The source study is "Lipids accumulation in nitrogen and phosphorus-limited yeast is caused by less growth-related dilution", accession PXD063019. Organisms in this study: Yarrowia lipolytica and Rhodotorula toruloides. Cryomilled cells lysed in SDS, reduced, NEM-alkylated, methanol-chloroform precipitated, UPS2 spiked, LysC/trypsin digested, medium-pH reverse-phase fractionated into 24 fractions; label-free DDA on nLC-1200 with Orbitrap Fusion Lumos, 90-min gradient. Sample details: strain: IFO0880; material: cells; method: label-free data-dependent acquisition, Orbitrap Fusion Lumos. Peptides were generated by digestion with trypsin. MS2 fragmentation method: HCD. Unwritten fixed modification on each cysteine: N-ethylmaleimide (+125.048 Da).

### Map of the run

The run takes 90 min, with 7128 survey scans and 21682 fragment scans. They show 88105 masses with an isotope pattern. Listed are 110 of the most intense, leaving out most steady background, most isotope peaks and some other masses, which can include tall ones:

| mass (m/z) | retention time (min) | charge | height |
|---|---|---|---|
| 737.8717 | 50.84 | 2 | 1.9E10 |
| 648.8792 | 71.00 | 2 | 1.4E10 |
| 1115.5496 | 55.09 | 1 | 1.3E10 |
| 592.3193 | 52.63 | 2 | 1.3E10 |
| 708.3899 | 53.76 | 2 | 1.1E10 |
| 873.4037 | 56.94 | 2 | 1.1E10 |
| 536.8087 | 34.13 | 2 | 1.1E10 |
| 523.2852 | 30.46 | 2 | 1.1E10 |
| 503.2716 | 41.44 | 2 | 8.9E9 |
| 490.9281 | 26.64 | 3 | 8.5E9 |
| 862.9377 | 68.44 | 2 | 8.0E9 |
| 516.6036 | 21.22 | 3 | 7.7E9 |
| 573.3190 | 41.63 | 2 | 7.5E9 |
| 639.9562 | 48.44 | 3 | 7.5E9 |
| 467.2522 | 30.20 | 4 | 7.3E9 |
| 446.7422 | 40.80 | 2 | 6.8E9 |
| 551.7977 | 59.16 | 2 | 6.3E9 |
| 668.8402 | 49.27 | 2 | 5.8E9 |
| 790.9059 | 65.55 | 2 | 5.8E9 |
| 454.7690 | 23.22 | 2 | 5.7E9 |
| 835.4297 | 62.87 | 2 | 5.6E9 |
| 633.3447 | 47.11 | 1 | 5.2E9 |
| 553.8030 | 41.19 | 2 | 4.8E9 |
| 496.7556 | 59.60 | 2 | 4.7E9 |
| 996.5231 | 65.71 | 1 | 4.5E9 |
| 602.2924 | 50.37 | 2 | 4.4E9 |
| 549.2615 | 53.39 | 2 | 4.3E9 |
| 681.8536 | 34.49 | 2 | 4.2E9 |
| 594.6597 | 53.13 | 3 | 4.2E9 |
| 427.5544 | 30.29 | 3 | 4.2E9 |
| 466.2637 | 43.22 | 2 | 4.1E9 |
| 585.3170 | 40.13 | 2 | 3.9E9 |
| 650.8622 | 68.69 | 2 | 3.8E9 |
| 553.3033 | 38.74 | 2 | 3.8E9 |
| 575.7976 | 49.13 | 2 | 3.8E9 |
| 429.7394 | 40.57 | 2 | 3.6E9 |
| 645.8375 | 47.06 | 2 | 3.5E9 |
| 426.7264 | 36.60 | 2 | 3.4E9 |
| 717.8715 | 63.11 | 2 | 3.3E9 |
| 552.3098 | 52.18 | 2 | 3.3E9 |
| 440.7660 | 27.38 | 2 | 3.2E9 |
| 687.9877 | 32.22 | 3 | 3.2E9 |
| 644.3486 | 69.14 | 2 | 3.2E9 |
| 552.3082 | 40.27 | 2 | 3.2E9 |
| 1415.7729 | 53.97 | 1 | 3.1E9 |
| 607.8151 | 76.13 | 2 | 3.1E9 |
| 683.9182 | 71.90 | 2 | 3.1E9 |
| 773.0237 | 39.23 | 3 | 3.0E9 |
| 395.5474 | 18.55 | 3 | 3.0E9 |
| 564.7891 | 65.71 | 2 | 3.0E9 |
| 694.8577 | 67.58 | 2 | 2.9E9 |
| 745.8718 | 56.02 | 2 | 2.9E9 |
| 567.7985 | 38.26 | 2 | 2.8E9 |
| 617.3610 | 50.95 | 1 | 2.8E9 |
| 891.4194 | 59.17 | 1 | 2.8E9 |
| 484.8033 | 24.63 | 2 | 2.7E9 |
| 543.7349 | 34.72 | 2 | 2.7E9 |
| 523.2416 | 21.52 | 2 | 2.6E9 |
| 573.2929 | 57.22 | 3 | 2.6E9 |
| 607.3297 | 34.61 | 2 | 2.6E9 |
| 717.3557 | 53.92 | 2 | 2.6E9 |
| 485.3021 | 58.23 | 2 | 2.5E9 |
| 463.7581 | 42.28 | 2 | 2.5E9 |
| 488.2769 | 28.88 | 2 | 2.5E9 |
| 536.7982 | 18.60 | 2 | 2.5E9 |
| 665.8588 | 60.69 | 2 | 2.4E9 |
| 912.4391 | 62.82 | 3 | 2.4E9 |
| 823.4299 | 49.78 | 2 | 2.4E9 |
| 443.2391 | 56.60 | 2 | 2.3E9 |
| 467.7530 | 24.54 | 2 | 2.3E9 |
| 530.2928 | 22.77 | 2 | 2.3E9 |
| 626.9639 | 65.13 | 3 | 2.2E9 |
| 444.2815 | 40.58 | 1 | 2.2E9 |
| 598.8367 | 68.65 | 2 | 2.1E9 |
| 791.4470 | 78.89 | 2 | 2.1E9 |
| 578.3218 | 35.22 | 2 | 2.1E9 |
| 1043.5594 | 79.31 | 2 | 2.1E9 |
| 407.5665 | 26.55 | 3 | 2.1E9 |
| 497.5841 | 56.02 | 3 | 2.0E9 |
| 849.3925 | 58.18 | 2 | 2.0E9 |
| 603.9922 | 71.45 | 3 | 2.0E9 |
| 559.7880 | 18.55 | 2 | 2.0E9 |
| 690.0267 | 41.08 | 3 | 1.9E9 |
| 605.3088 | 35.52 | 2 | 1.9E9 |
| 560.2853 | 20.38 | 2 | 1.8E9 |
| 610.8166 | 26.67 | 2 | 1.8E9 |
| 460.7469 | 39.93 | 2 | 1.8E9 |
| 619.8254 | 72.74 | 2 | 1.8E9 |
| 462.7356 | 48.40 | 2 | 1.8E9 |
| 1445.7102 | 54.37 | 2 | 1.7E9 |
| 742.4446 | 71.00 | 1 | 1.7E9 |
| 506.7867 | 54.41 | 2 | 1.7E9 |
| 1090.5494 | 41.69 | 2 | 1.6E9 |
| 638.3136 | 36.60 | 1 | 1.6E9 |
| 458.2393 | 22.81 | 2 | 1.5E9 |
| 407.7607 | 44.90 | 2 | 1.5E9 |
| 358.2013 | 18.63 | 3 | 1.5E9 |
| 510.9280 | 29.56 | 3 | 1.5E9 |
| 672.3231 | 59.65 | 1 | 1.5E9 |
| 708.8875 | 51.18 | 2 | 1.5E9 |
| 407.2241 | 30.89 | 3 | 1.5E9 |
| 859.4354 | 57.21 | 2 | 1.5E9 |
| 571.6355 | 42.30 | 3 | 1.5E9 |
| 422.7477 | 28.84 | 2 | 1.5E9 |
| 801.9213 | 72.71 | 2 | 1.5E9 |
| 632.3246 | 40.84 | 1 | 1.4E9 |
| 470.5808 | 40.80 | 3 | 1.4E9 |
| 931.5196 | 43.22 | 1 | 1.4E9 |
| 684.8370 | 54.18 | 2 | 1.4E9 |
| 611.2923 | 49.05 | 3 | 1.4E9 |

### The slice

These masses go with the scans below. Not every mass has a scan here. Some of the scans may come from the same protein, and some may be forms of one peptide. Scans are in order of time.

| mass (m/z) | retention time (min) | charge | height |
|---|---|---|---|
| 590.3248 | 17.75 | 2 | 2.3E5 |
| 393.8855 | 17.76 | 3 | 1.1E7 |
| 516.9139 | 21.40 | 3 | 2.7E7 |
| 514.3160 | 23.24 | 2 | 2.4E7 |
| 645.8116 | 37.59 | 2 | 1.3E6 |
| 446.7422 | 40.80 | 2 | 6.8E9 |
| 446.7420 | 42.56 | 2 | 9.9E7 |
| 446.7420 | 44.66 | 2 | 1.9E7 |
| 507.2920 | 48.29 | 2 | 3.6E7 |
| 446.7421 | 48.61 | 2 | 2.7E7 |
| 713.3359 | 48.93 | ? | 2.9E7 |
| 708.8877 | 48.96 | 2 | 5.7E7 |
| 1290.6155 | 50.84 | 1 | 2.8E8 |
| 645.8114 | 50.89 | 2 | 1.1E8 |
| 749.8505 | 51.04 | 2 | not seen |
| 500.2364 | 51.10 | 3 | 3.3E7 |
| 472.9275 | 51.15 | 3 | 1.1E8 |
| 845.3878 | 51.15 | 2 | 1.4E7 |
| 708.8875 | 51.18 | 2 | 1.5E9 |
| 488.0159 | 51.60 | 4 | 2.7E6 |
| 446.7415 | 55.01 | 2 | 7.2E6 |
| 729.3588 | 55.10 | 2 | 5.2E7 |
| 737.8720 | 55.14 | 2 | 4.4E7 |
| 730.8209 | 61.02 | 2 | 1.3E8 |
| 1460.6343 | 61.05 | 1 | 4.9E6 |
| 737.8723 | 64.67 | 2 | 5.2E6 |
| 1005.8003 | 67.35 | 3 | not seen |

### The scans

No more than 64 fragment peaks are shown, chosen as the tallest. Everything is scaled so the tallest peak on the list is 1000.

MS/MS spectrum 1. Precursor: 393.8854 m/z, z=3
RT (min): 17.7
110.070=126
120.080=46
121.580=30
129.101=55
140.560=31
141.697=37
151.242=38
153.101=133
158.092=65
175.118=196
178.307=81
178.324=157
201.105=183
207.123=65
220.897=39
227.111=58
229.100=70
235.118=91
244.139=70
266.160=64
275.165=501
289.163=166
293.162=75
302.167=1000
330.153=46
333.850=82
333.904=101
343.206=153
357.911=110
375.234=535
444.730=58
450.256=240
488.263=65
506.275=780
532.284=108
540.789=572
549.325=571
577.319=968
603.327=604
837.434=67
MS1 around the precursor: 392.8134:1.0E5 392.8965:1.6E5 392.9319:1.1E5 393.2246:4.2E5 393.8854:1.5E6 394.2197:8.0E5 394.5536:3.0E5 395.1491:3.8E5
Match: VSRPHPMTVR
Confidence in the match: firm
Close rivals: none found
From: 5-methyltetrahydropteroyltriglutamate--homocysteine S-methyltransferase (AAT19DRAFT_9825, A0A2T0A131)
Peak annotations: 110.070 immonium H, 158.092 y1-NH3, 175.118 y1, 201.105 int. PM-CO, 207.123 int. PH-CO, 229.100 int. PM, 235.118 int. PH, 244.139 int. SR, 289.163 b5^2+, 293.162 y5-H2O^2+, 302.167 y5^2+, 343.206 b3, 375.234 y3, 444.730 b8-H2O^2+, 488.263 y4-H2O, 506.275 y4, 540.789 y9^2+, 549.325 a5, 577.319 b5, 603.327 y5, 837.434 y7

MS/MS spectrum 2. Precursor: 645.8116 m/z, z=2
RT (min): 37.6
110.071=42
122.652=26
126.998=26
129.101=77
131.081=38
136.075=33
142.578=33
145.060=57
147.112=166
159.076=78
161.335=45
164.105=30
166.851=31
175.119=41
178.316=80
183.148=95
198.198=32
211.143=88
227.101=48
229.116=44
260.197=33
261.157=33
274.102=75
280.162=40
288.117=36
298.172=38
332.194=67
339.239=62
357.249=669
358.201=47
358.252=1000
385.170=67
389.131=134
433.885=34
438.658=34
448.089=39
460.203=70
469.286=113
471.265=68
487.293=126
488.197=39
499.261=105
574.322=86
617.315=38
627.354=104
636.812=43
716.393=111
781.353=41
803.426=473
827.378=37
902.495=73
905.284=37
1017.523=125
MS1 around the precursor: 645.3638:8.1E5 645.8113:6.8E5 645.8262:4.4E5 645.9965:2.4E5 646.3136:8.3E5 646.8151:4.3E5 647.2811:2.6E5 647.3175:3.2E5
Match: SGEDVSAALEANK
Confidence in the match: firm
Close rivals: none found
From: 5-methyltetrahydropteroyltriglutamate--homocysteine S-methyltransferase (AAT19DRAFT_9825, A0A2T0A131)
Peak annotations: 129.101 y1-H2O, 145.060 b2, 147.112 y1, 261.157 y2, 274.102 b3, 332.194 y3, 389.131 b4, 460.203 a5, 488.197 b5, 574.322 y5, 627.354 y6-H2O, 636.812 precursor-H2O^2+, 716.393 y7, 803.426 y8, 902.495 y9, 1017.523 y10

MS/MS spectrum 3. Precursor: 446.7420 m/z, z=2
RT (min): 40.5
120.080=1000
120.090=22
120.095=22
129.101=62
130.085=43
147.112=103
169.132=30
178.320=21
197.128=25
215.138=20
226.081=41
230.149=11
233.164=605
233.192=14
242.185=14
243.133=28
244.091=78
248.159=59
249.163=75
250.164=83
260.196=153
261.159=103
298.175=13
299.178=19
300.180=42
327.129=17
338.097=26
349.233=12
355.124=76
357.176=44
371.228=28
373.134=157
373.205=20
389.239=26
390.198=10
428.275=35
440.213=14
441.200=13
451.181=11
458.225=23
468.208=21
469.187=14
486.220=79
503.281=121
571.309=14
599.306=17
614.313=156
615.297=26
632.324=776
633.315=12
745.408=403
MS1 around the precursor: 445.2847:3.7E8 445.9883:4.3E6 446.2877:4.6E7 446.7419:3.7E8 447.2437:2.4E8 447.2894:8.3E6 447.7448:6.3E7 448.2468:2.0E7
Match: FLENEIK
Confidence in the match: good
Close rivals: none found
From: 5-methyltetrahydropteroyltriglutamate--homocysteine S-methyltransferase (AAT19DRAFT_9825, A0A2T0A131)
Peak annotations: 120.080 immonium F, 129.101 y1-H2O, 130.085 y1-NH3, 147.112 y1, 215.138 int. LE-CO, 226.081 int. EN-H2O, 233.164 a2, 242.185 y2-H2O, 243.133 int. LE, 244.091 int. EN, 260.196 y2, 261.159 b2, 355.124 int. ENE-H2O, 357.176 int. LEN, 371.228 y3-H2O, 373.134 int. ENE, 373.205 y6^2+, 389.239 y3, 390.198 b3, 486.220 int. LENE, 503.281 y4, 614.313 y5-H2O, 615.297 y5-NH3, 632.324 y5, 745.408 y6

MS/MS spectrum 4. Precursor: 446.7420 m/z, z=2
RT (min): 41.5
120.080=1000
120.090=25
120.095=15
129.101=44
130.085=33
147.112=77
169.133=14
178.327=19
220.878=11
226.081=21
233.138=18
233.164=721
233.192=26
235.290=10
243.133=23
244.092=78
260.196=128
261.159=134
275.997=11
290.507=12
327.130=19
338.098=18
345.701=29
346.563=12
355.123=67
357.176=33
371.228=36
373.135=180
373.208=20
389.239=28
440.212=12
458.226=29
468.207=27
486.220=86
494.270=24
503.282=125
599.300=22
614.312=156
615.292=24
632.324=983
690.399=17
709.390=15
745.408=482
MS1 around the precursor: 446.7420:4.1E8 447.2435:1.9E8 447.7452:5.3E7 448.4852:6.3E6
The same precursor as scan 3. Recurring here: that scan's b2, y1, y2, y3, y4, y5, y6 and y6^2+.
Match: FLENEIK
Confidence in the match: firm
Close rivals: none found
From: 5-methyltetrahydropteroyltriglutamate--homocysteine S-methyltransferase (AAT19DRAFT_9825, A0A2T0A131)
Peak annotations: 120.080 immonium F, 129.101 y1-H2O, 130.085 y1-NH3, 147.112 y1, 226.081 int. EN-H2O, 233.164 a2, 243.133 int. LE, 244.092 int. EN, 260.196 y2, 261.159 b2, 355.123 int. ENE-H2O, 357.176 int. LEN, 371.228 y3-H2O, 373.135 int. ENE, 373.208 y6^2+, 389.239 y3, 486.220 int. LENE, 503.282 y4, 614.312 y5-H2O, 615.292 y5-NH3, 632.324 y5, 745.408 y6

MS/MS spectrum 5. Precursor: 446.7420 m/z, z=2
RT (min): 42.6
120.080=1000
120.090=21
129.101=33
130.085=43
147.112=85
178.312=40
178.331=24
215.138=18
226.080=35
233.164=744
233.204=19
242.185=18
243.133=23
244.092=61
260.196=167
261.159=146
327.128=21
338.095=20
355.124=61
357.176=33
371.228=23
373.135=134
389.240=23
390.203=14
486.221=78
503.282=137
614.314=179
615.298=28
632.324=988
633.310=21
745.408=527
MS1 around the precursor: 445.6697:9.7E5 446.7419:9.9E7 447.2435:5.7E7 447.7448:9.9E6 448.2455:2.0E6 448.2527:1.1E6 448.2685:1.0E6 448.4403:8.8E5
The same precursor as scan 3, but 2 min later. Recurring here: that scan's b2, b3, y1, y2, y3, y4, y5 and y6.
Match: FLENEIK
Confidence in the match: firm
Close rivals: none found
From: 5-methyltetrahydropteroyltriglutamate--homocysteine S-methyltransferase (AAT19DRAFT_9825, A0A2T0A131)
Peak annotations: 120.080 immonium F, 129.101 y1-H2O, 130.085 y1-NH3, 147.112 y1, 215.138 int. LE-CO, 226.080 int. EN-H2O, 233.164 a2, 242.185 y2-H2O, 243.133 int. LE, 244.092 int. EN, 260.196 y2, 261.159 b2, 355.124 int. ENE-H2O, 357.176 int. LEN, 371.228 y3-H2O, 373.135 int. ENE, 389.240 y3, 390.203 b3, 486.221 int. LENE, 503.282 y4, 614.314 y5-H2O, 615.298 y5-NH3, 632.324 y5, 745.408 y6

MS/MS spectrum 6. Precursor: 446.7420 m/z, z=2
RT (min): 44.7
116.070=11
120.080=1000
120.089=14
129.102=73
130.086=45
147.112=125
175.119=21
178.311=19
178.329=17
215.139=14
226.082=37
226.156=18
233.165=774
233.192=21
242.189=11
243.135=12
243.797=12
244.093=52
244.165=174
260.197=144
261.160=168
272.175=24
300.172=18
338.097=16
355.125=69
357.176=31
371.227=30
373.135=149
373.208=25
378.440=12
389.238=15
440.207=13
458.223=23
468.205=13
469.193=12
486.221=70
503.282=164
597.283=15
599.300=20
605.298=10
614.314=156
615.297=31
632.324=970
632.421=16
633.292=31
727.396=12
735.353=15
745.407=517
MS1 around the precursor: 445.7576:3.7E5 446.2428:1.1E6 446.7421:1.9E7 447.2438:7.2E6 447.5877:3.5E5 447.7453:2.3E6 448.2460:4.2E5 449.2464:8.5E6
Same precursor as scan 3, but 4 min later. Recurring here: that scan's b2, y1, y2, y3, y4, y5, y6 and y6^2+.
Match: FLENEIK
Confidence in the match: firm
Close rivals: none found
From: 5-methyltetrahydropteroyltriglutamate--homocysteine S-methyltransferase (AAT19DRAFT_9825, A0A2T0A131)
Peak annotations: 120.080 immonium F, 129.102 y1-H2O, 130.086 y1-NH3, 147.112 y1, 215.139 int. LE-CO, 226.082 int. EN-H2O, 233.165 a2, 243.135 int. LE, 244.093 int. EN, 260.197 y2, 261.160 b2, 355.125 int. ENE-H2O, 357.176 int. LEN, 371.227 y3-H2O, 373.135 int. ENE, 373.208 y6^2+, 389.238 y3, 486.221 int. LENE, 503.282 y4, 614.314 y5-H2O, 615.297 y5-NH3, 632.324 y5, 633.292 b5, 727.396 y6-H2O, 745.407 y6

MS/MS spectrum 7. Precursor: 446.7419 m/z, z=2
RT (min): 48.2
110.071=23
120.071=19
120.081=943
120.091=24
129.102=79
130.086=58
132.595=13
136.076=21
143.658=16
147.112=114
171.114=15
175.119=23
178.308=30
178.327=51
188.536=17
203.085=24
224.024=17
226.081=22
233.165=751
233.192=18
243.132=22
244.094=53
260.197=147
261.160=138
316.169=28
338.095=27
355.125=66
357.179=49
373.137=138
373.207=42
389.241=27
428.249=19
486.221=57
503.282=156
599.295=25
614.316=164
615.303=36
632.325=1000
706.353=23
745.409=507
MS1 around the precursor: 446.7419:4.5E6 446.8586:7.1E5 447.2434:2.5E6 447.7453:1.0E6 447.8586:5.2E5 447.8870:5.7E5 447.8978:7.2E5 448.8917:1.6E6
The same precursor as scan 3, but 8 min later. The peaks in common include scan 3's b2, y1, y2, y3, y4, y5, y6 and y6^2+.
Match: FLENEIK
Confidence in the match: good
Close rivals: none found
From: 5-methyltetrahydropteroyltriglutamate--homocysteine S-methyltransferase (AAT19DRAFT_9825, A0A2T0A131)
Peak annotations: 120.081 immonium F, 129.102 y1-H2O, 130.086 y1-NH3, 147.112 y1, 226.081 int. EN-H2O, 233.165 a2, 243.132 int. LE, 244.094 int. EN, 260.197 y2, 261.160 b2, 355.125 int. ENE-H2O, 357.179 int. LEN, 373.137 int. ENE, 373.207 y6^2+, 389.241 y3, 486.221 int. LENE, 503.282 y4, 614.316 y5-H2O, 615.303 y5-NH3, 632.325 y5, 745.409 y6

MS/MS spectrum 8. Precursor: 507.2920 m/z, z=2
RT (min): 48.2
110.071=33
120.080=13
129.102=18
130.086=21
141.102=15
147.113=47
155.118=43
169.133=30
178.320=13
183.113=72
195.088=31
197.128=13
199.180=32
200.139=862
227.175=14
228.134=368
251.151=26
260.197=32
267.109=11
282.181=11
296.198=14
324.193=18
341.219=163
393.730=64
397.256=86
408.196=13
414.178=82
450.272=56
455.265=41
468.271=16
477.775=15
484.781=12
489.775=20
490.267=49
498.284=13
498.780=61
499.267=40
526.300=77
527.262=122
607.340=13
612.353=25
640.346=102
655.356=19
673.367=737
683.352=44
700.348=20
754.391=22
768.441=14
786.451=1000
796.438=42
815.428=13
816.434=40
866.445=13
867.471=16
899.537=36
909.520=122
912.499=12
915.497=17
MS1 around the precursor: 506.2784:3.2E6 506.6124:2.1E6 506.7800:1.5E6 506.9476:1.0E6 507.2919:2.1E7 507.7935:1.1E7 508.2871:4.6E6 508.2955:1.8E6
Match: NLIFEHIK
Confidence in the match: firm
Close rivals: none found
From: 5-methyltetrahydropteroyltriglutamate--homocysteine S-methyltransferase (AAT19DRAFT_9825, A0A2T0A131)
Peak annotations: 110.071 immonium H, 120.080 immonium F, 129.102 y1-H2O, 130.086 y1-NH3, 147.113 y1, 199.180 int. LI-CO, 200.139 a2, 227.175 int. LI, 228.134 b2, 251.151 int. HI, 260.197 y2, 267.109 int. EH, 324.193 b3-NH3, 341.219 b3, 393.730 y6^2+, 397.256 y3, 414.178 int. FEH, 450.272 y7^2+, 498.284 precursor-H2O^2+, 498.780 precursor-NH3^2+, 526.300 y4, 527.262 int. IFEH, 655.356 y5-H2O, 673.367 y5, 754.391 b6, 768.441 y6-H2O, 786.451 y6, 867.471 b7, 899.537 y7

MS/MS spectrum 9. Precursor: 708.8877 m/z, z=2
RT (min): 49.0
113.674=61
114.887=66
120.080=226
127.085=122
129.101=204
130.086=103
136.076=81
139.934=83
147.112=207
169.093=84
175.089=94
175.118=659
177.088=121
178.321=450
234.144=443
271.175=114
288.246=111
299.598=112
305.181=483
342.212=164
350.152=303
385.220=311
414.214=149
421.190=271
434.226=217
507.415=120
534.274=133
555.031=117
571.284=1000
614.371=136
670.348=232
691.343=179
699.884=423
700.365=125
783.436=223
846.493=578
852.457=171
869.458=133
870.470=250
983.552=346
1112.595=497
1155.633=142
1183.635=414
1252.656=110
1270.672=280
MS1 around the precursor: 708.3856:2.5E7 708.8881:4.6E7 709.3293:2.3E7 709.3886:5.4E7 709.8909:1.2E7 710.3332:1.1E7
Match: RLDADVISIEASK
Confidence in the match: firm
Close rivals: none found
From: 5-methyltetrahydropteroyltriglutamate--homocysteine S-methyltransferase (AAT19DRAFT_9825, A0A2T0A131)
Peak annotations: 129.101 y1-H2O, 130.086 y1-NH3, 147.112 y1, 234.144 y2, 305.181 y3, 385.220 b3, 434.226 y4, 571.284 b5, 670.348 b6, 699.884 precursor-H2O^2+, 700.365 precursor-NH3^2+, 783.436 b7, 846.493 y8, 852.457 b8-H2O, 870.470 b8, 983.552 b9, 1112.595 b10, 1155.633 a11, 1183.635 b11, 1252.656 b12-H2O, 1270.672 b12

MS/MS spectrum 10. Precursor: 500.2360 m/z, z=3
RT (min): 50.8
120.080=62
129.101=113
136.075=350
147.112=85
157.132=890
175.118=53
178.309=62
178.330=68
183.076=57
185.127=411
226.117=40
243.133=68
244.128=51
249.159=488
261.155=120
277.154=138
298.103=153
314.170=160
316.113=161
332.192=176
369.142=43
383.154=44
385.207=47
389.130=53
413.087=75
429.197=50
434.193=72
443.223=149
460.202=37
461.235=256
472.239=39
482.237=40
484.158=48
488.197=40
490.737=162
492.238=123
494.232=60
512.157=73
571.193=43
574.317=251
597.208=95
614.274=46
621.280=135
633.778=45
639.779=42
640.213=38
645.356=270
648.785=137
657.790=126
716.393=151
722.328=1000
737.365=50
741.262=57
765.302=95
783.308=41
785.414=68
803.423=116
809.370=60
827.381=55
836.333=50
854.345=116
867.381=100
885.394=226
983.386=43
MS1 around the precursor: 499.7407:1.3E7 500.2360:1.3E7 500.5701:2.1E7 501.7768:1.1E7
Against scan 2, the neutral mass is about 208.08 Da heavier. The peaks in common include scan 2's y1, y2, y3, y5, y7 and y8. Moved by the same mass: scan 2's b4 to 597.208 (b6 here).
Match: ALSGEDVSAALEANK + an aluminium ion in place of three protons (+23.958 Da) (site open)
Confidence in the match: good
Close rivals: none found
From: 5-methyltetrahydropteroyltriglutamate--homocysteine S-methyltransferase (AAT19DRAFT_9825, A0A2T0A131)
Peak annotations: 129.101 y1-H2O, 147.112 y1, 157.132 a2, 185.127 b2, 243.133 int. LE, 244.128 y2-NH3, 261.155 y2, 314.170 int. ALE, 332.192 y3, 385.207 int. AALE, 413.087 int. SGE[+23.9581]D, 443.223 y4-H2O, 461.235 y4, 494.232 precursor-H2O^3+, 574.317 y5, 597.208 b6, 614.274 y12^2+, 645.356 y6, 648.785 y13-H2O^2+, 657.790 y13^2+, 716.393 y7, 765.302 b8-H2O, 783.308 b8, 785.414 y8-H2O, 803.423 y8, 836.333 b9-H2O, 854.345 b9

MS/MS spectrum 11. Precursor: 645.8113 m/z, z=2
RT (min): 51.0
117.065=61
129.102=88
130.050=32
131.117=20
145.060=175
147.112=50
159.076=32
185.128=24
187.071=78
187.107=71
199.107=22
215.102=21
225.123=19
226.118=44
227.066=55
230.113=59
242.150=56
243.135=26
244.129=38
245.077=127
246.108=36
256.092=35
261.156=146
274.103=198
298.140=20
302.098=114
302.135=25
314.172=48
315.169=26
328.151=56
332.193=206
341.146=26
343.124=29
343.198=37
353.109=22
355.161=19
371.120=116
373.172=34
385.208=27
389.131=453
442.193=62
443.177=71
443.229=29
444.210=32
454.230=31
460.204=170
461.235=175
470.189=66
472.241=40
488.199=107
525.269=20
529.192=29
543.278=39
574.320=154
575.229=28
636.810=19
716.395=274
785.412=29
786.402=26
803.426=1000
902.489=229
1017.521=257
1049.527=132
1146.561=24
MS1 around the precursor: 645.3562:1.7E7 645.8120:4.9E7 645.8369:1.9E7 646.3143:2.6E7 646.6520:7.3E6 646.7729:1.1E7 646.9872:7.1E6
The same precursor as scan 2, but 13 min later. The peaks in common include that scan's y1, y2, y3, y5, y7, y8, y9 and y10.
Match: SGEDVSAALEANK
Confidence in the match: firm
Close rivals: none found
From: 5-methyltetrahydropteroyltriglutamate--homocysteine S-methyltransferase (AAT19DRAFT_9825, A0A2T0A131)
Peak annotations: 117.065 a2, 129.102 y1-H2O, 145.060 b2, 147.112 y1, 159.076 int. SA, 185.128 int. AL, 187.071 int. GE, 187.107 int. VS, 215.102 int. DV, 225.123 int. LE-H2O, 227.066 int. ED-H2O, 230.113 int. SAA, 243.135 int. LE, 244.129 y2-NH3, 245.077 int. ED, 246.108 a3, 256.092 b3-H2O, 261.156 y2, 274.103 b3, 302.098 int. GED, 302.135 int. DVS, 314.172 int. ALE, 315.169 y3-NH3, 332.193 y3, 343.198 int. SAAL, 371.120 b4-H2O, 373.172 int. DVSA, 385.208 int. AALE, 389.131 b4, 443.229 y4-H2O, 444.210 y4-NH3, 460.204 a5, 461.235 y4, 470.189 b5-H2O, 488.199 b5, 574.320 y5, 575.229 b6, 636.810 precursor-H2O^2+, 716.395 y7, 785.412 y8-H2O, 786.402 y8-NH3, 803.426 y8, 902.489 y9, 1017.521 y10, 1146.561 y11

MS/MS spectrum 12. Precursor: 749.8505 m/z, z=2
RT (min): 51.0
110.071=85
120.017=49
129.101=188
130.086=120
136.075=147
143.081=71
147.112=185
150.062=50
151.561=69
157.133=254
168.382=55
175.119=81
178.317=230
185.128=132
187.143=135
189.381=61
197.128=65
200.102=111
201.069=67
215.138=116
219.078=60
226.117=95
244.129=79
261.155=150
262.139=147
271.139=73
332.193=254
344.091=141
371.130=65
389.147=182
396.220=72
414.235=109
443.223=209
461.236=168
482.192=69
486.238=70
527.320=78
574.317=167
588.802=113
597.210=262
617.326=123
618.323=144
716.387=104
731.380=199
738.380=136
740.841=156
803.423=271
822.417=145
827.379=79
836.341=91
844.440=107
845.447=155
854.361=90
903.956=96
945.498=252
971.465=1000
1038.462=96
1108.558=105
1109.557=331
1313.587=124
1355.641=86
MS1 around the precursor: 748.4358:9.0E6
The same neutral mass as scan 10, at another charge and at about the same time. Shared peaks include scan 10's b9, y1, y2, y3, y4, y5, y7 and y8.
Match: ALSGEDVSAALEANK and an aluminium ion in place of three protons (+23.958 Da), position not fixed by the fragments
Confidence in the match: good
Close rivals: none found
From: 5-methyltetrahydropteroyltriglutamate--homocysteine S-methyltransferase (AAT19DRAFT_9825, A0A2T0A131)
Peak annotations: 129.101 y1-H2O, 130.086 y1-NH3, 147.112 y1, 157.133 a2, 185.128 b2, 244.129 y2-NH3, 261.155 y2, 332.193 y3, 443.223 y4-H2O, 461.236 y4, 482.192 b5, 574.317 y5, 597.210 b6, 716.387 y7, 740.841 precursor-H2O^2+, 803.423 y8, 836.341 b9-H2O, 854.361 b9, 1038.462 b11

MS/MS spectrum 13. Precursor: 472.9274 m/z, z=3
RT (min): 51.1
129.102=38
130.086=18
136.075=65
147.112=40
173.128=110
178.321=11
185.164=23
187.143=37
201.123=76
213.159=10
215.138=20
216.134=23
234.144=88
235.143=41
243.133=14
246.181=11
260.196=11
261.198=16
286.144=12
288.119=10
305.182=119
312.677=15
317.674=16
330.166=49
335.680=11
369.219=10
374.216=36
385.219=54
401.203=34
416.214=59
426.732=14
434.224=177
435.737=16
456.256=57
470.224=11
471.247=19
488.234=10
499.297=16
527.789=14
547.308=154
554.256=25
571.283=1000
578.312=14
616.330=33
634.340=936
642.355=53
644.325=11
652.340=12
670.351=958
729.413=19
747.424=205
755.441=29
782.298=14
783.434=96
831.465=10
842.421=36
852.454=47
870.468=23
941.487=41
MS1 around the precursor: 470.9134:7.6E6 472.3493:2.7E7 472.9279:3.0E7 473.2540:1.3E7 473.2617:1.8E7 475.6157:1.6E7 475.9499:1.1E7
Same neutral mass as scan 9, at another charge, but 2 min later. The peaks in common include that scan's b5, b6, b7, b8, y1, y2, y3 and y4.
Match: RLDADVISIEASK
Confidence in the match: firm
Close rivals: none found
From: 5-methyltetrahydropteroyltriglutamate--homocysteine S-methyltransferase (AAT19DRAFT_9825, A0A2T0A131)
Peak annotations: 129.102 y1-H2O, 130.086 y1-NH3, 147.112 y1, 173.128 int. IS-CO, 185.164 int. VI-CO, 201.123 int. IS, 213.159 int. VI, 215.138 int. IE-CO, 216.134 y2-H2O, 234.144 y2, 243.133 int. IE, 286.144 b5^2+, 288.119 int. EAS, 305.182 y3, 317.674 y6^2+, 330.166 int. SIE, 335.680 b6^2+, 374.216 y7^2+, 385.219 b3, 401.203 int. SIEA, 416.214 y4-H2O, 426.732 b8-H2O^2+, 434.224 y4, 435.737 b8^2+, 456.256 b4, 547.308 y5, 554.256 b5-NH3, 571.283 b5, 616.330 y6-H2O, 634.340 y6, 642.355 a6, 652.340 b6-H2O, 670.351 b6, 729.413 y7-H2O, 747.424 y7, 755.441 a7, 783.434 b7, 852.454 b8-H2O, 870.468 b8

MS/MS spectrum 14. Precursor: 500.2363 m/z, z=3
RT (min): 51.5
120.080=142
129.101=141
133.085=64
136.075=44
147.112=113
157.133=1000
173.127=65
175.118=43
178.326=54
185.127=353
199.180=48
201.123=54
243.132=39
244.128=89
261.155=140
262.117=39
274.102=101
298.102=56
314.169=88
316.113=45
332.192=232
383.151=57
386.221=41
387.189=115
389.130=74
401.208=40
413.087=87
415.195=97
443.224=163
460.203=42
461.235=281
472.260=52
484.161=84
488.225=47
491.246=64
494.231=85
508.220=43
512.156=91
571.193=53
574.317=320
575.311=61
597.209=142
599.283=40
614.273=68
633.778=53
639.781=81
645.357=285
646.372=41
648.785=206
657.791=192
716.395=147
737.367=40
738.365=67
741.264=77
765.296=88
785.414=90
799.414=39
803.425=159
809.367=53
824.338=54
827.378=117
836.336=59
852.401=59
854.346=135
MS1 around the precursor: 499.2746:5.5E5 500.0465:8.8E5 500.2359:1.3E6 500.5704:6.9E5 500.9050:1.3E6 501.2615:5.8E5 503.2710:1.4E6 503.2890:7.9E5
The same neutral mass as scan 12, at another charge and at about the same time. Shared peaks include scan 12's b9, y1, y2, y3, y4, y5, y7 and y8.
Match: ALSGEDVSAALEANK + an aluminium ion in place of three protons (+23.958 Da) (site open)
Confidence in the match: good
Close rivals: none found
From: 5-methyltetrahydropteroyltriglutamate--homocysteine S-methyltransferase (AAT19DRAFT_9825, A0A2T0A131)
Peak annotations: 129.101 y1-H2O, 147.112 y1, 157.133 a2, 173.127 int. LS-CO, 185.127 b2, 201.123 int. LS, 243.132 int. LE, 244.128 y2-NH3, 261.155 y2, 314.169 int. ALE, 332.192 y3, 413.087 int. SGE[+23.9581]D, 443.224 y4-H2O, 461.235 y4, 494.231 precursor-H2O^3+, 574.317 y5, 597.209 b6, 614.273 y12^2+, 645.357 y6, 648.785 y13-H2O^2+, 657.791 y13^2+, 716.395 y7, 765.296 b8-H2O, 785.414 y8-H2O, 803.425 y8, 836.336 b9-H2O, 854.346 b9

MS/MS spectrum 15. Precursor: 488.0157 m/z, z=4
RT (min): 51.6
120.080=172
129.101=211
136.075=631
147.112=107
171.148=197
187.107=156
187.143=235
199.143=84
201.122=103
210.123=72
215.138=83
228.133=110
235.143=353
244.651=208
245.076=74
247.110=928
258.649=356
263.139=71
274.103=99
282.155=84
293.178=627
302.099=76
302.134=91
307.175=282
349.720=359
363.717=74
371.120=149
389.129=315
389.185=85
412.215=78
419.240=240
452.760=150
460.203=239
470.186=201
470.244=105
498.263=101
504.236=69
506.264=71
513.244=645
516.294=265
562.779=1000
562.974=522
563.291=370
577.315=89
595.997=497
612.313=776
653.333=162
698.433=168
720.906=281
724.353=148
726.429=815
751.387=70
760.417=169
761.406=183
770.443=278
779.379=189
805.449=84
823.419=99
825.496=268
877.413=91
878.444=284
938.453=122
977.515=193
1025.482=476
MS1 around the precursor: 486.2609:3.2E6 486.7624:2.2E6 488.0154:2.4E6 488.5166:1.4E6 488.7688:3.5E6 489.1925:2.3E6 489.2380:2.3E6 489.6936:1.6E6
Match: YVRPPIVVSDVSRPHPM
Confidence in the match: firm
Close rivals: none found
From: 5-methyltetrahydropteroyltriglutamate--homocysteine S-methyltransferase (AAT19DRAFT_9825, A0A2T0A131)
Peak annotations: 136.075 immonium Y, 171.148 int. VV-CO, 187.107 int. VS, 199.143 int. VV, 210.123 b3^2+, 235.143 a2, 247.110 y2, 258.649 b4^2+, 263.139 b2, 302.134 int. VSD, 307.175 b5^2+, 363.717 b6^2+, 412.215 y7^2+, 419.240 b3, 504.236 y9-H2O^2+, 513.244 y9^2+, 516.294 b4, 562.779 y10^2+, 562.974 y15^3+, 595.997 y16^3+, 612.313 y11^2+, 698.433 a6, 724.353 y6, 726.429 b6, 823.419 y7, 825.496 b7, 938.453 y8, 1025.482 y9

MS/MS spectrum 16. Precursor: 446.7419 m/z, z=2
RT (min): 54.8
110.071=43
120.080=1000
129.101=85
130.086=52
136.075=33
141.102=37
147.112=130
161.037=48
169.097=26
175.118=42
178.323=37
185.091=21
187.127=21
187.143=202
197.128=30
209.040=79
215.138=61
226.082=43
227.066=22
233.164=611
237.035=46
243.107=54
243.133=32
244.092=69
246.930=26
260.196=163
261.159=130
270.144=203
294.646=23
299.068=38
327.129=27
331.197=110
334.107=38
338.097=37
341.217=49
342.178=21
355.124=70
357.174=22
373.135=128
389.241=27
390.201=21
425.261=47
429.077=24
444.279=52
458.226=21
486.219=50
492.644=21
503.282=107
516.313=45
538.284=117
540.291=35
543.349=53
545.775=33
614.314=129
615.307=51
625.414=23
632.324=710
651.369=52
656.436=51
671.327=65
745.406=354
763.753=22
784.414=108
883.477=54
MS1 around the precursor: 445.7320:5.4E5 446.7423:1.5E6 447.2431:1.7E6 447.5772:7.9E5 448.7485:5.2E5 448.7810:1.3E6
Same precursor as scan 7, but 7 min later. Shared peaks include scan 7's b2, y1, y2, y3, y4, y5 and y6.
Match: FLENEIK
Confidence in the match: good
Close rivals: none found
From: 5-methyltetrahydropteroyltriglutamate--homocysteine S-methyltransferase (AAT19DRAFT_9825, A0A2T0A131)
Peak annotations: 120.080 immonium F, 129.101 y1-H2O, 130.086 y1-NH3, 147.112 y1, 215.138 int. LE-CO, 226.082 int. EN-H2O, 233.164 a2, 243.133 int. LE, 244.092 int. EN, 260.196 y2, 261.159 b2, 355.124 int. ENE-H2O, 357.174 int. LEN, 373.135 int. ENE, 389.241 y3, 390.201 b3, 486.219 int. LENE, 503.282 y4, 614.314 y5-H2O, 632.324 y5, 745.406 y6

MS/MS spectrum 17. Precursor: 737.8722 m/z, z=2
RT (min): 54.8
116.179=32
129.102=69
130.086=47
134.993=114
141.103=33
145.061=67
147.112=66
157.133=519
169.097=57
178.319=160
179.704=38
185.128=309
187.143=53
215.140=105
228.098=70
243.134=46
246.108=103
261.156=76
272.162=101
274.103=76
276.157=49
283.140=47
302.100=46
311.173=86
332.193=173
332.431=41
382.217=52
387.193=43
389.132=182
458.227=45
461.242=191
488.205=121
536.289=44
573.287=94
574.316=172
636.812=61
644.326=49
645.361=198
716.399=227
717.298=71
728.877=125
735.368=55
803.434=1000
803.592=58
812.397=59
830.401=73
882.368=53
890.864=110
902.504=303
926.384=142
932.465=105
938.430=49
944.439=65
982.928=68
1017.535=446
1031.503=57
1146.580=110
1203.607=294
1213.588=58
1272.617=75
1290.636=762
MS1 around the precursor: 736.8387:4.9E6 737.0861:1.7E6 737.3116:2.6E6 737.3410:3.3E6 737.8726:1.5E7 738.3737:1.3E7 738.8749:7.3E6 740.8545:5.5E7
Relative to scan 10, the neutral mass is about 23.96 Da lighter. The peaks in common include scan 10's y1, y2, y3, y4, y5, y6, y7 and y8. Moved by the same mass: that scan's b9 to 830.401.
Match: ALSGEDVSAALEANK
Confidence in the match: firm
Close rivals: none found
From: 5-methyltetrahydropteroyltriglutamate--homocysteine S-methyltransferase (AAT19DRAFT_9825, A0A2T0A131)
Peak annotations: 129.102 y1-H2O, 130.086 y1-NH3, 145.061 int. SG, 147.112 y1, 157.133 a2, 185.128 b2, 215.140 int. LE-CO, 243.134 int. LE, 261.156 y2, 272.162 b3, 274.103 int. SGE, 302.100 int. GED, 311.173 b4-H2O, 332.193 y3, 387.193 int. LSGE, 389.132 int. SGED, 458.227 b5, 461.242 y4, 574.316 y5, 636.812 y13-H2O^2+, 645.361 y6, 716.399 y7, 728.877 precursor-H2O^2+, 803.434 y8, 812.397 b9-H2O, 830.401 b9, 902.504 y9, 1017.535 y10, 1146.580 y11, 1203.607 y12, 1272.617 y13-H2O, 1290.636 y13

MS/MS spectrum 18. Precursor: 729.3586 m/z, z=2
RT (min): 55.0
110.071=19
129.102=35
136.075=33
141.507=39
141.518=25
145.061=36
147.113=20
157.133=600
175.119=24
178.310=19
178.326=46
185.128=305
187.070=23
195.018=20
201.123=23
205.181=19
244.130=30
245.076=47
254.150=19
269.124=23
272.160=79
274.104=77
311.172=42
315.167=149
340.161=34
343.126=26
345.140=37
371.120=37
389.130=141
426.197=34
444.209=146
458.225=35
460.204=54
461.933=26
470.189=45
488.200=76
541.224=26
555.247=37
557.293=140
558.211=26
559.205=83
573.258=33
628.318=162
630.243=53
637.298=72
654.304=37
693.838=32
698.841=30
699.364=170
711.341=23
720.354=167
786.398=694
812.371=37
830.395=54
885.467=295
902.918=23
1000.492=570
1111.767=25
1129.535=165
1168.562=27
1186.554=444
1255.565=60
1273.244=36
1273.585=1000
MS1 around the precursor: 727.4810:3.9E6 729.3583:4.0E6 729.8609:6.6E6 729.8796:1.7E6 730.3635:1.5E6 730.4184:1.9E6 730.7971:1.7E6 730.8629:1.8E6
Compared with scan 17, the neutral mass is about 17.03 Da lighter. The peaks in common include that scan's b2, b3, b5, b9 and y1. Shifted by that mass: that scan's y2 to 244.130, y3 to 315.167, y4 to 444.209, y5 to 557.293, y7 to 699.364.
Match: ALSGEDVSAALEAN[-17.0265]K
Confidence in the match: fair
Close rivals: none found
From: 5-methyltetrahydropteroyltriglutamate--homocysteine S-methyltransferase (AAT19DRAFT_9825, A0A2T0A131), if the peptide is right
Peak annotations: 129.102 y1-H2O, 145.061 int. SG, 147.113 y1, 157.133 a2, 185.128 b2, 187.070 int. GE, 201.123 int. LS, 244.130 y2, 245.076 int. ED, 254.150 b3-H2O, 272.160 b3, 274.104 int. SGE, 311.172 b4-H2O, 315.167 y3, 389.130 int. SGED, 426.197 y4-H2O, 444.209 y4, 458.225 b5, 555.247 b6-H2O, 557.293 y5, 573.258 b6, 637.298 y13^2+, 654.304 b7-H2O, 693.838 y14^2+, 699.364 y7, 720.354 precursor-H2O^2+, 786.398 y8, 812.371 b9-H2O, 830.395 b9, 885.467 y9, 1000.492 y10, 1129.535 y11, 1168.562 y12-H2O, 1186.554 y12, 1255.565 y13-H2O, 1273.585 y13

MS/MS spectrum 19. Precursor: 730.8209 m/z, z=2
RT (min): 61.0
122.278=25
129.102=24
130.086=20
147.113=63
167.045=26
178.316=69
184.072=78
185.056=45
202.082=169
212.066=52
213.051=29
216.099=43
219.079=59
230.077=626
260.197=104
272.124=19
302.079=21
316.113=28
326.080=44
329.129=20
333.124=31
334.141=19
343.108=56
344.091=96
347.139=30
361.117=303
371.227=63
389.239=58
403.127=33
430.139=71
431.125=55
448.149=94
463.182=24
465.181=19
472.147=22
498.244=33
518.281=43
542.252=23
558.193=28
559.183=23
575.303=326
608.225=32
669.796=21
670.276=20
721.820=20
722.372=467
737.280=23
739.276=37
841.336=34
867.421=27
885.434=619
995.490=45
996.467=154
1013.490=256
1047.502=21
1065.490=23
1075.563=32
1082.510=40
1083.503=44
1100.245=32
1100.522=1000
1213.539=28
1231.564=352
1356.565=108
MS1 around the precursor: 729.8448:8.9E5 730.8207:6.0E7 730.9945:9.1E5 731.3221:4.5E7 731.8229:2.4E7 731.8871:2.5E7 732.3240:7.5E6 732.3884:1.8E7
Match: NDMSQYFGEQ[+0.9840]LK
Confidence in the match: firm
Close rivals: none found
From: 5-methyltetrahydropteroyltriglutamate--homocysteine S-methyltransferase (AAT19DRAFT_9825, A0A2T0A131)
Peak annotations: 129.102 y1-H2O, 130.086 y1-NH3, 147.113 y1, 202.082 a2, 212.066 b2-H2O, 213.051 b2-NH3, 216.099 int. SQ, 219.079 int. MS, 230.077 b2, 260.197 y2, 316.113 int. GEQ[+0.9840], 329.129 int. MSQ-H2O, 333.124 a3, 334.141 int. FGE, 343.108 b3-H2O, 344.091 b3-NH3, 347.139 int. MSQ, 361.117 b3, 371.227 y3-H2O, 389.239 y3, 430.139 b4-H2O, 431.125 b4-NH3, 448.149 b4, 463.182 int. FGEQ[+0.9840], 498.244 y8-H2O^2+, 518.281 y4, 542.252 y9-NH3^2+, 558.193 b5-H2O, 559.183 b5-NH3, 575.303 y5, 721.820 precursor-H2O^2+, 722.372 y6, 739.276 b6, 867.421 y7-H2O, 885.434 y7, 995.490 y8-H2O, 996.467 y8-NH3, 1013.490 y8, 1082.510 y9-H2O, 1083.503 y9-NH3, 1100.522 y9, 1231.564 y10

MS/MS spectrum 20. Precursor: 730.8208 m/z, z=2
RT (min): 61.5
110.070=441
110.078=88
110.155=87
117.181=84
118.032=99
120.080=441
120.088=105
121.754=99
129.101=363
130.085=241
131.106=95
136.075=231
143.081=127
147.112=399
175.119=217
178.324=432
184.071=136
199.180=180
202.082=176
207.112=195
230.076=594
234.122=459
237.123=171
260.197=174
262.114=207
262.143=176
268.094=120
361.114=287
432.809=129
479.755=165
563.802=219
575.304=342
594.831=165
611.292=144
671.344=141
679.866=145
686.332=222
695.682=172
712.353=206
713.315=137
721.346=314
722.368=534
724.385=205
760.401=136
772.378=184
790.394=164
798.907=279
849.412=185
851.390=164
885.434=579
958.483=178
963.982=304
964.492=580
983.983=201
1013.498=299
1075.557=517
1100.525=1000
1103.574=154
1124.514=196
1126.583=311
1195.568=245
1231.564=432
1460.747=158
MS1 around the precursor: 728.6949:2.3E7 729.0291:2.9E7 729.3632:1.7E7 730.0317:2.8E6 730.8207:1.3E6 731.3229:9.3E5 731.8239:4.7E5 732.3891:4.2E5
The same precursor as scan 19 and at about the same time. The peaks in common include scan 19's y1, y2, y5, y6, y7, y8, y9 and y10.
Match: NDMSQYFGEQ[+0.9840]LK
Confidence in the match: good
Close rivals: none found
From: 5-methyltetrahydropteroyltriglutamate--homocysteine S-methyltransferase (AAT19DRAFT_9825, A0A2T0A131)
Peak annotations: 120.080 immonium F, 129.101 y1-H2O, 130.085 y1-NH3, 136.075 immonium Y, 147.112 y1, 202.082 a2, 230.076 b2, 260.197 y2, 361.114 b3, 575.304 y5, 722.368 y6, 885.434 y7, 1013.498 y8, 1100.525 y9, 1231.564 y10

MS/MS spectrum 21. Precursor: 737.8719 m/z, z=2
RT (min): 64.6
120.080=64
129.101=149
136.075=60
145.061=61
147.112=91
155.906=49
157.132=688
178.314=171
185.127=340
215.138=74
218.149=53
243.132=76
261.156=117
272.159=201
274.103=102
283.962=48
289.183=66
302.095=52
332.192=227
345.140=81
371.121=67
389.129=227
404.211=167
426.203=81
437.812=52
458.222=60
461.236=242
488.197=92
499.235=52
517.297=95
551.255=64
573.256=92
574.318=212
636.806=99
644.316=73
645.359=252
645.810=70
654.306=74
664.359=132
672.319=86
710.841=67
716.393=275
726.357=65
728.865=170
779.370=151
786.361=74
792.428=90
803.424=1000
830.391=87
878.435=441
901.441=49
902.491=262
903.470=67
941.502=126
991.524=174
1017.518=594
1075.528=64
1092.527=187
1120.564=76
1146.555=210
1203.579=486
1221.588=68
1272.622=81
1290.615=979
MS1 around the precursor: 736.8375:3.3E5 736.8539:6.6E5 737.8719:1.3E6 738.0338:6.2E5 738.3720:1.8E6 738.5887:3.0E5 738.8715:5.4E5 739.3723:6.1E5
Same precursor as scan 17, but 10 min later. Shared peaks include that scan's y5, y6, y7, y8, y9, y10, y11 and y13.
Match: ALSGEDVSAALEANK
Confidence in the match: firm
Close rivals: none found
From: 5-methyltetrahydropteroyltriglutamate--homocysteine S-methyltransferase (AAT19DRAFT_9825, A0A2T0A131)
Peak annotations: 129.101 y1-H2O, 145.061 int. SG, 147.112 y1, 157.132 a2, 185.127 b2, 215.138 int. LE-CO, 243.132 int. LE, 261.156 y2, 272.159 b3, 274.103 int. SGE, 302.095 int. GED, 332.192 y3, 389.129 int. SGED, 458.222 b5, 461.236 y4, 573.256 b6, 574.318 y5, 636.806 y13-H2O^2+, 645.359 y6, 645.810 y13^2+, 654.306 b7-H2O, 672.319 b7, 716.393 y7, 728.865 precursor-H2O^2+, 803.424 y8, 830.391 b9, 902.491 y9, 1017.518 y10, 1146.555 y11, 1203.579 y12, 1272.622 y13-H2O, 1290.615 y13

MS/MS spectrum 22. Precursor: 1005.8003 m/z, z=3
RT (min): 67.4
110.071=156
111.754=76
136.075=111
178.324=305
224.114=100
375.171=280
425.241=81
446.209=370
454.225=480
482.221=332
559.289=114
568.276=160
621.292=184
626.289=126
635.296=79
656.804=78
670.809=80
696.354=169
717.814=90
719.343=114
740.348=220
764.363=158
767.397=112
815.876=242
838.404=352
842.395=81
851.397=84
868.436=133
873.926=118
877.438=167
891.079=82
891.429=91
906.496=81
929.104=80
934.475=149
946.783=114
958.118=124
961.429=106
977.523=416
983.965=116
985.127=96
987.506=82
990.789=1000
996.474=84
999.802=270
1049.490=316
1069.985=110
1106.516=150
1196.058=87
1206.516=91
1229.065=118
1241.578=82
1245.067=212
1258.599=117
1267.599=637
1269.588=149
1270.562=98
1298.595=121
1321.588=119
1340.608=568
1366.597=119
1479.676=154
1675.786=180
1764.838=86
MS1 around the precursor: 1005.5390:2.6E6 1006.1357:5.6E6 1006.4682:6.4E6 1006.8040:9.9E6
Match: no peptide assigned

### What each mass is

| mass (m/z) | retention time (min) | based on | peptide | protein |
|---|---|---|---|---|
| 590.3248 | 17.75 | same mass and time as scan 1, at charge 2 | VSRPHPMTVR | 5-methyltetrahydropteroyltriglutamate--homocysteine S-methyltransferase (A0A2T0A131) |
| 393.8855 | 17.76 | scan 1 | VSRPHPMTVR | 5-methyltetrahydropteroyltriglutamate--homocysteine S-methyltransferase (A0A2T0A131) |
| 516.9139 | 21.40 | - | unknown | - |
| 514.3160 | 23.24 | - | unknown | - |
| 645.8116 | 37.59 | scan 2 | SGEDVSAALEANK | 5-methyltetrahydropteroyltriglutamate--homocysteine S-methyltransferase (A0A2T0A131) |
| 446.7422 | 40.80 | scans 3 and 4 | FLENEIK | 5-methyltetrahydropteroyltriglutamate--homocysteine S-methyltransferase (A0A2T0A131) |
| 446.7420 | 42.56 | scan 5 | FLENEIK | 5-methyltetrahydropteroyltriglutamate--homocysteine S-methyltransferase (A0A2T0A131) |
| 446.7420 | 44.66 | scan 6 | FLENEIK | 5-methyltetrahydropteroyltriglutamate--homocysteine S-methyltransferase (A0A2T0A131) |
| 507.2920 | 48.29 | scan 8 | NLIFEHIK | 5-methyltetrahydropteroyltriglutamate--homocysteine S-methyltransferase (A0A2T0A131) |
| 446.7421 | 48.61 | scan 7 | FLENEIK | 5-methyltetrahydropteroyltriglutamate--homocysteine S-methyltransferase (A0A2T0A131) |
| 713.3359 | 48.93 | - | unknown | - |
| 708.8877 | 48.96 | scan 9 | RLDADVISIEASK | 5-methyltetrahydropteroyltriglutamate--homocysteine S-methyltransferase (A0A2T0A131) |
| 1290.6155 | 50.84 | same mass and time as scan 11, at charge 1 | SGEDVSAALEANK | 5-methyltetrahydropteroyltriglutamate--homocysteine S-methyltransferase (A0A2T0A131) |
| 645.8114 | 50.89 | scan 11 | SGEDVSAALEANK | 5-methyltetrahydropteroyltriglutamate--homocysteine S-methyltransferase (A0A2T0A131) |
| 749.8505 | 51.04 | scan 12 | ALSGEDVSAALEANK with an aluminium ion in place of three protons (+23.958 Da) (unlocalised) | 5-methyltetrahydropteroyltriglutamate--homocysteine S-methyltransferase (A0A2T0A131) |
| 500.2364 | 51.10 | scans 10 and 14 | ALSGEDVSAALEANK with an aluminium ion in place of three protons (+23.958 Da); the site is not settled | 5-methyltetrahydropteroyltriglutamate--homocysteine S-methyltransferase (A0A2T0A131) |
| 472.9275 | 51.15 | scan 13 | RLDADVISIEASK | 5-methyltetrahydropteroyltriglutamate--homocysteine S-methyltransferase (A0A2T0A131) |
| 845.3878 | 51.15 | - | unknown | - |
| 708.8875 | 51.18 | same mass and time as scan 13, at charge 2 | RLDADVISIEASK | 5-methyltetrahydropteroyltriglutamate--homocysteine S-methyltransferase (A0A2T0A131) |
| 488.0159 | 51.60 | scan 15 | YVRPPIVVSDVSRPHPM | 5-methyltetrahydropteroyltriglutamate--homocysteine S-methyltransferase (A0A2T0A131) |
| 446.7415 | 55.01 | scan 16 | FLENEIK | 5-methyltetrahydropteroyltriglutamate--homocysteine S-methyltransferase (A0A2T0A131) |
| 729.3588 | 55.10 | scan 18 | ALSGEDVSAALEAN[-17.0265]K (uncertain) | 5-methyltetrahydropteroyltriglutamate--homocysteine S-methyltransferase (A0A2T0A131), if the peptide is right |
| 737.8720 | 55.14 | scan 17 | ALSGEDVSAALEANK | 5-methyltetrahydropteroyltriglutamate--homocysteine S-methyltransferase (A0A2T0A131) |
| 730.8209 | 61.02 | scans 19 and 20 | NDMSQYFGEQ[+0.9840]LK | 5-methyltetrahydropteroyltriglutamate--homocysteine S-methyltransferase (A0A2T0A131) |
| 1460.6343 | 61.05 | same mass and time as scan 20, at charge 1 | NDMSQYFGEQ[+0.9840]LK | 5-methyltetrahydropteroyltriglutamate--homocysteine S-methyltransferase (A0A2T0A131) |
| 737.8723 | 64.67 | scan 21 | ALSGEDVSAALEANK | 5-methyltetrahydropteroyltriglutamate--homocysteine S-methyltransferase (A0A2T0A131) |
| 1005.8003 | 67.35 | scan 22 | unknown | - |

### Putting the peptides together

- Scans 1, 2, 3, 4, 5, 6, 7, 8, 9, 10, 11, 12, 13, 14, 15, 16, 17, 19, 20 and 21: 8 peptides of 5-methyltetrahydropteroyltriglutamate--homocysteine S-methyltransferase (AAT19DRAFT_9825, A0A2T0A131). These scans cover residues 372-386, 471-477, 499-510, 527-546 and 659-679 of its 767 residues. Scan 18 may belong here too.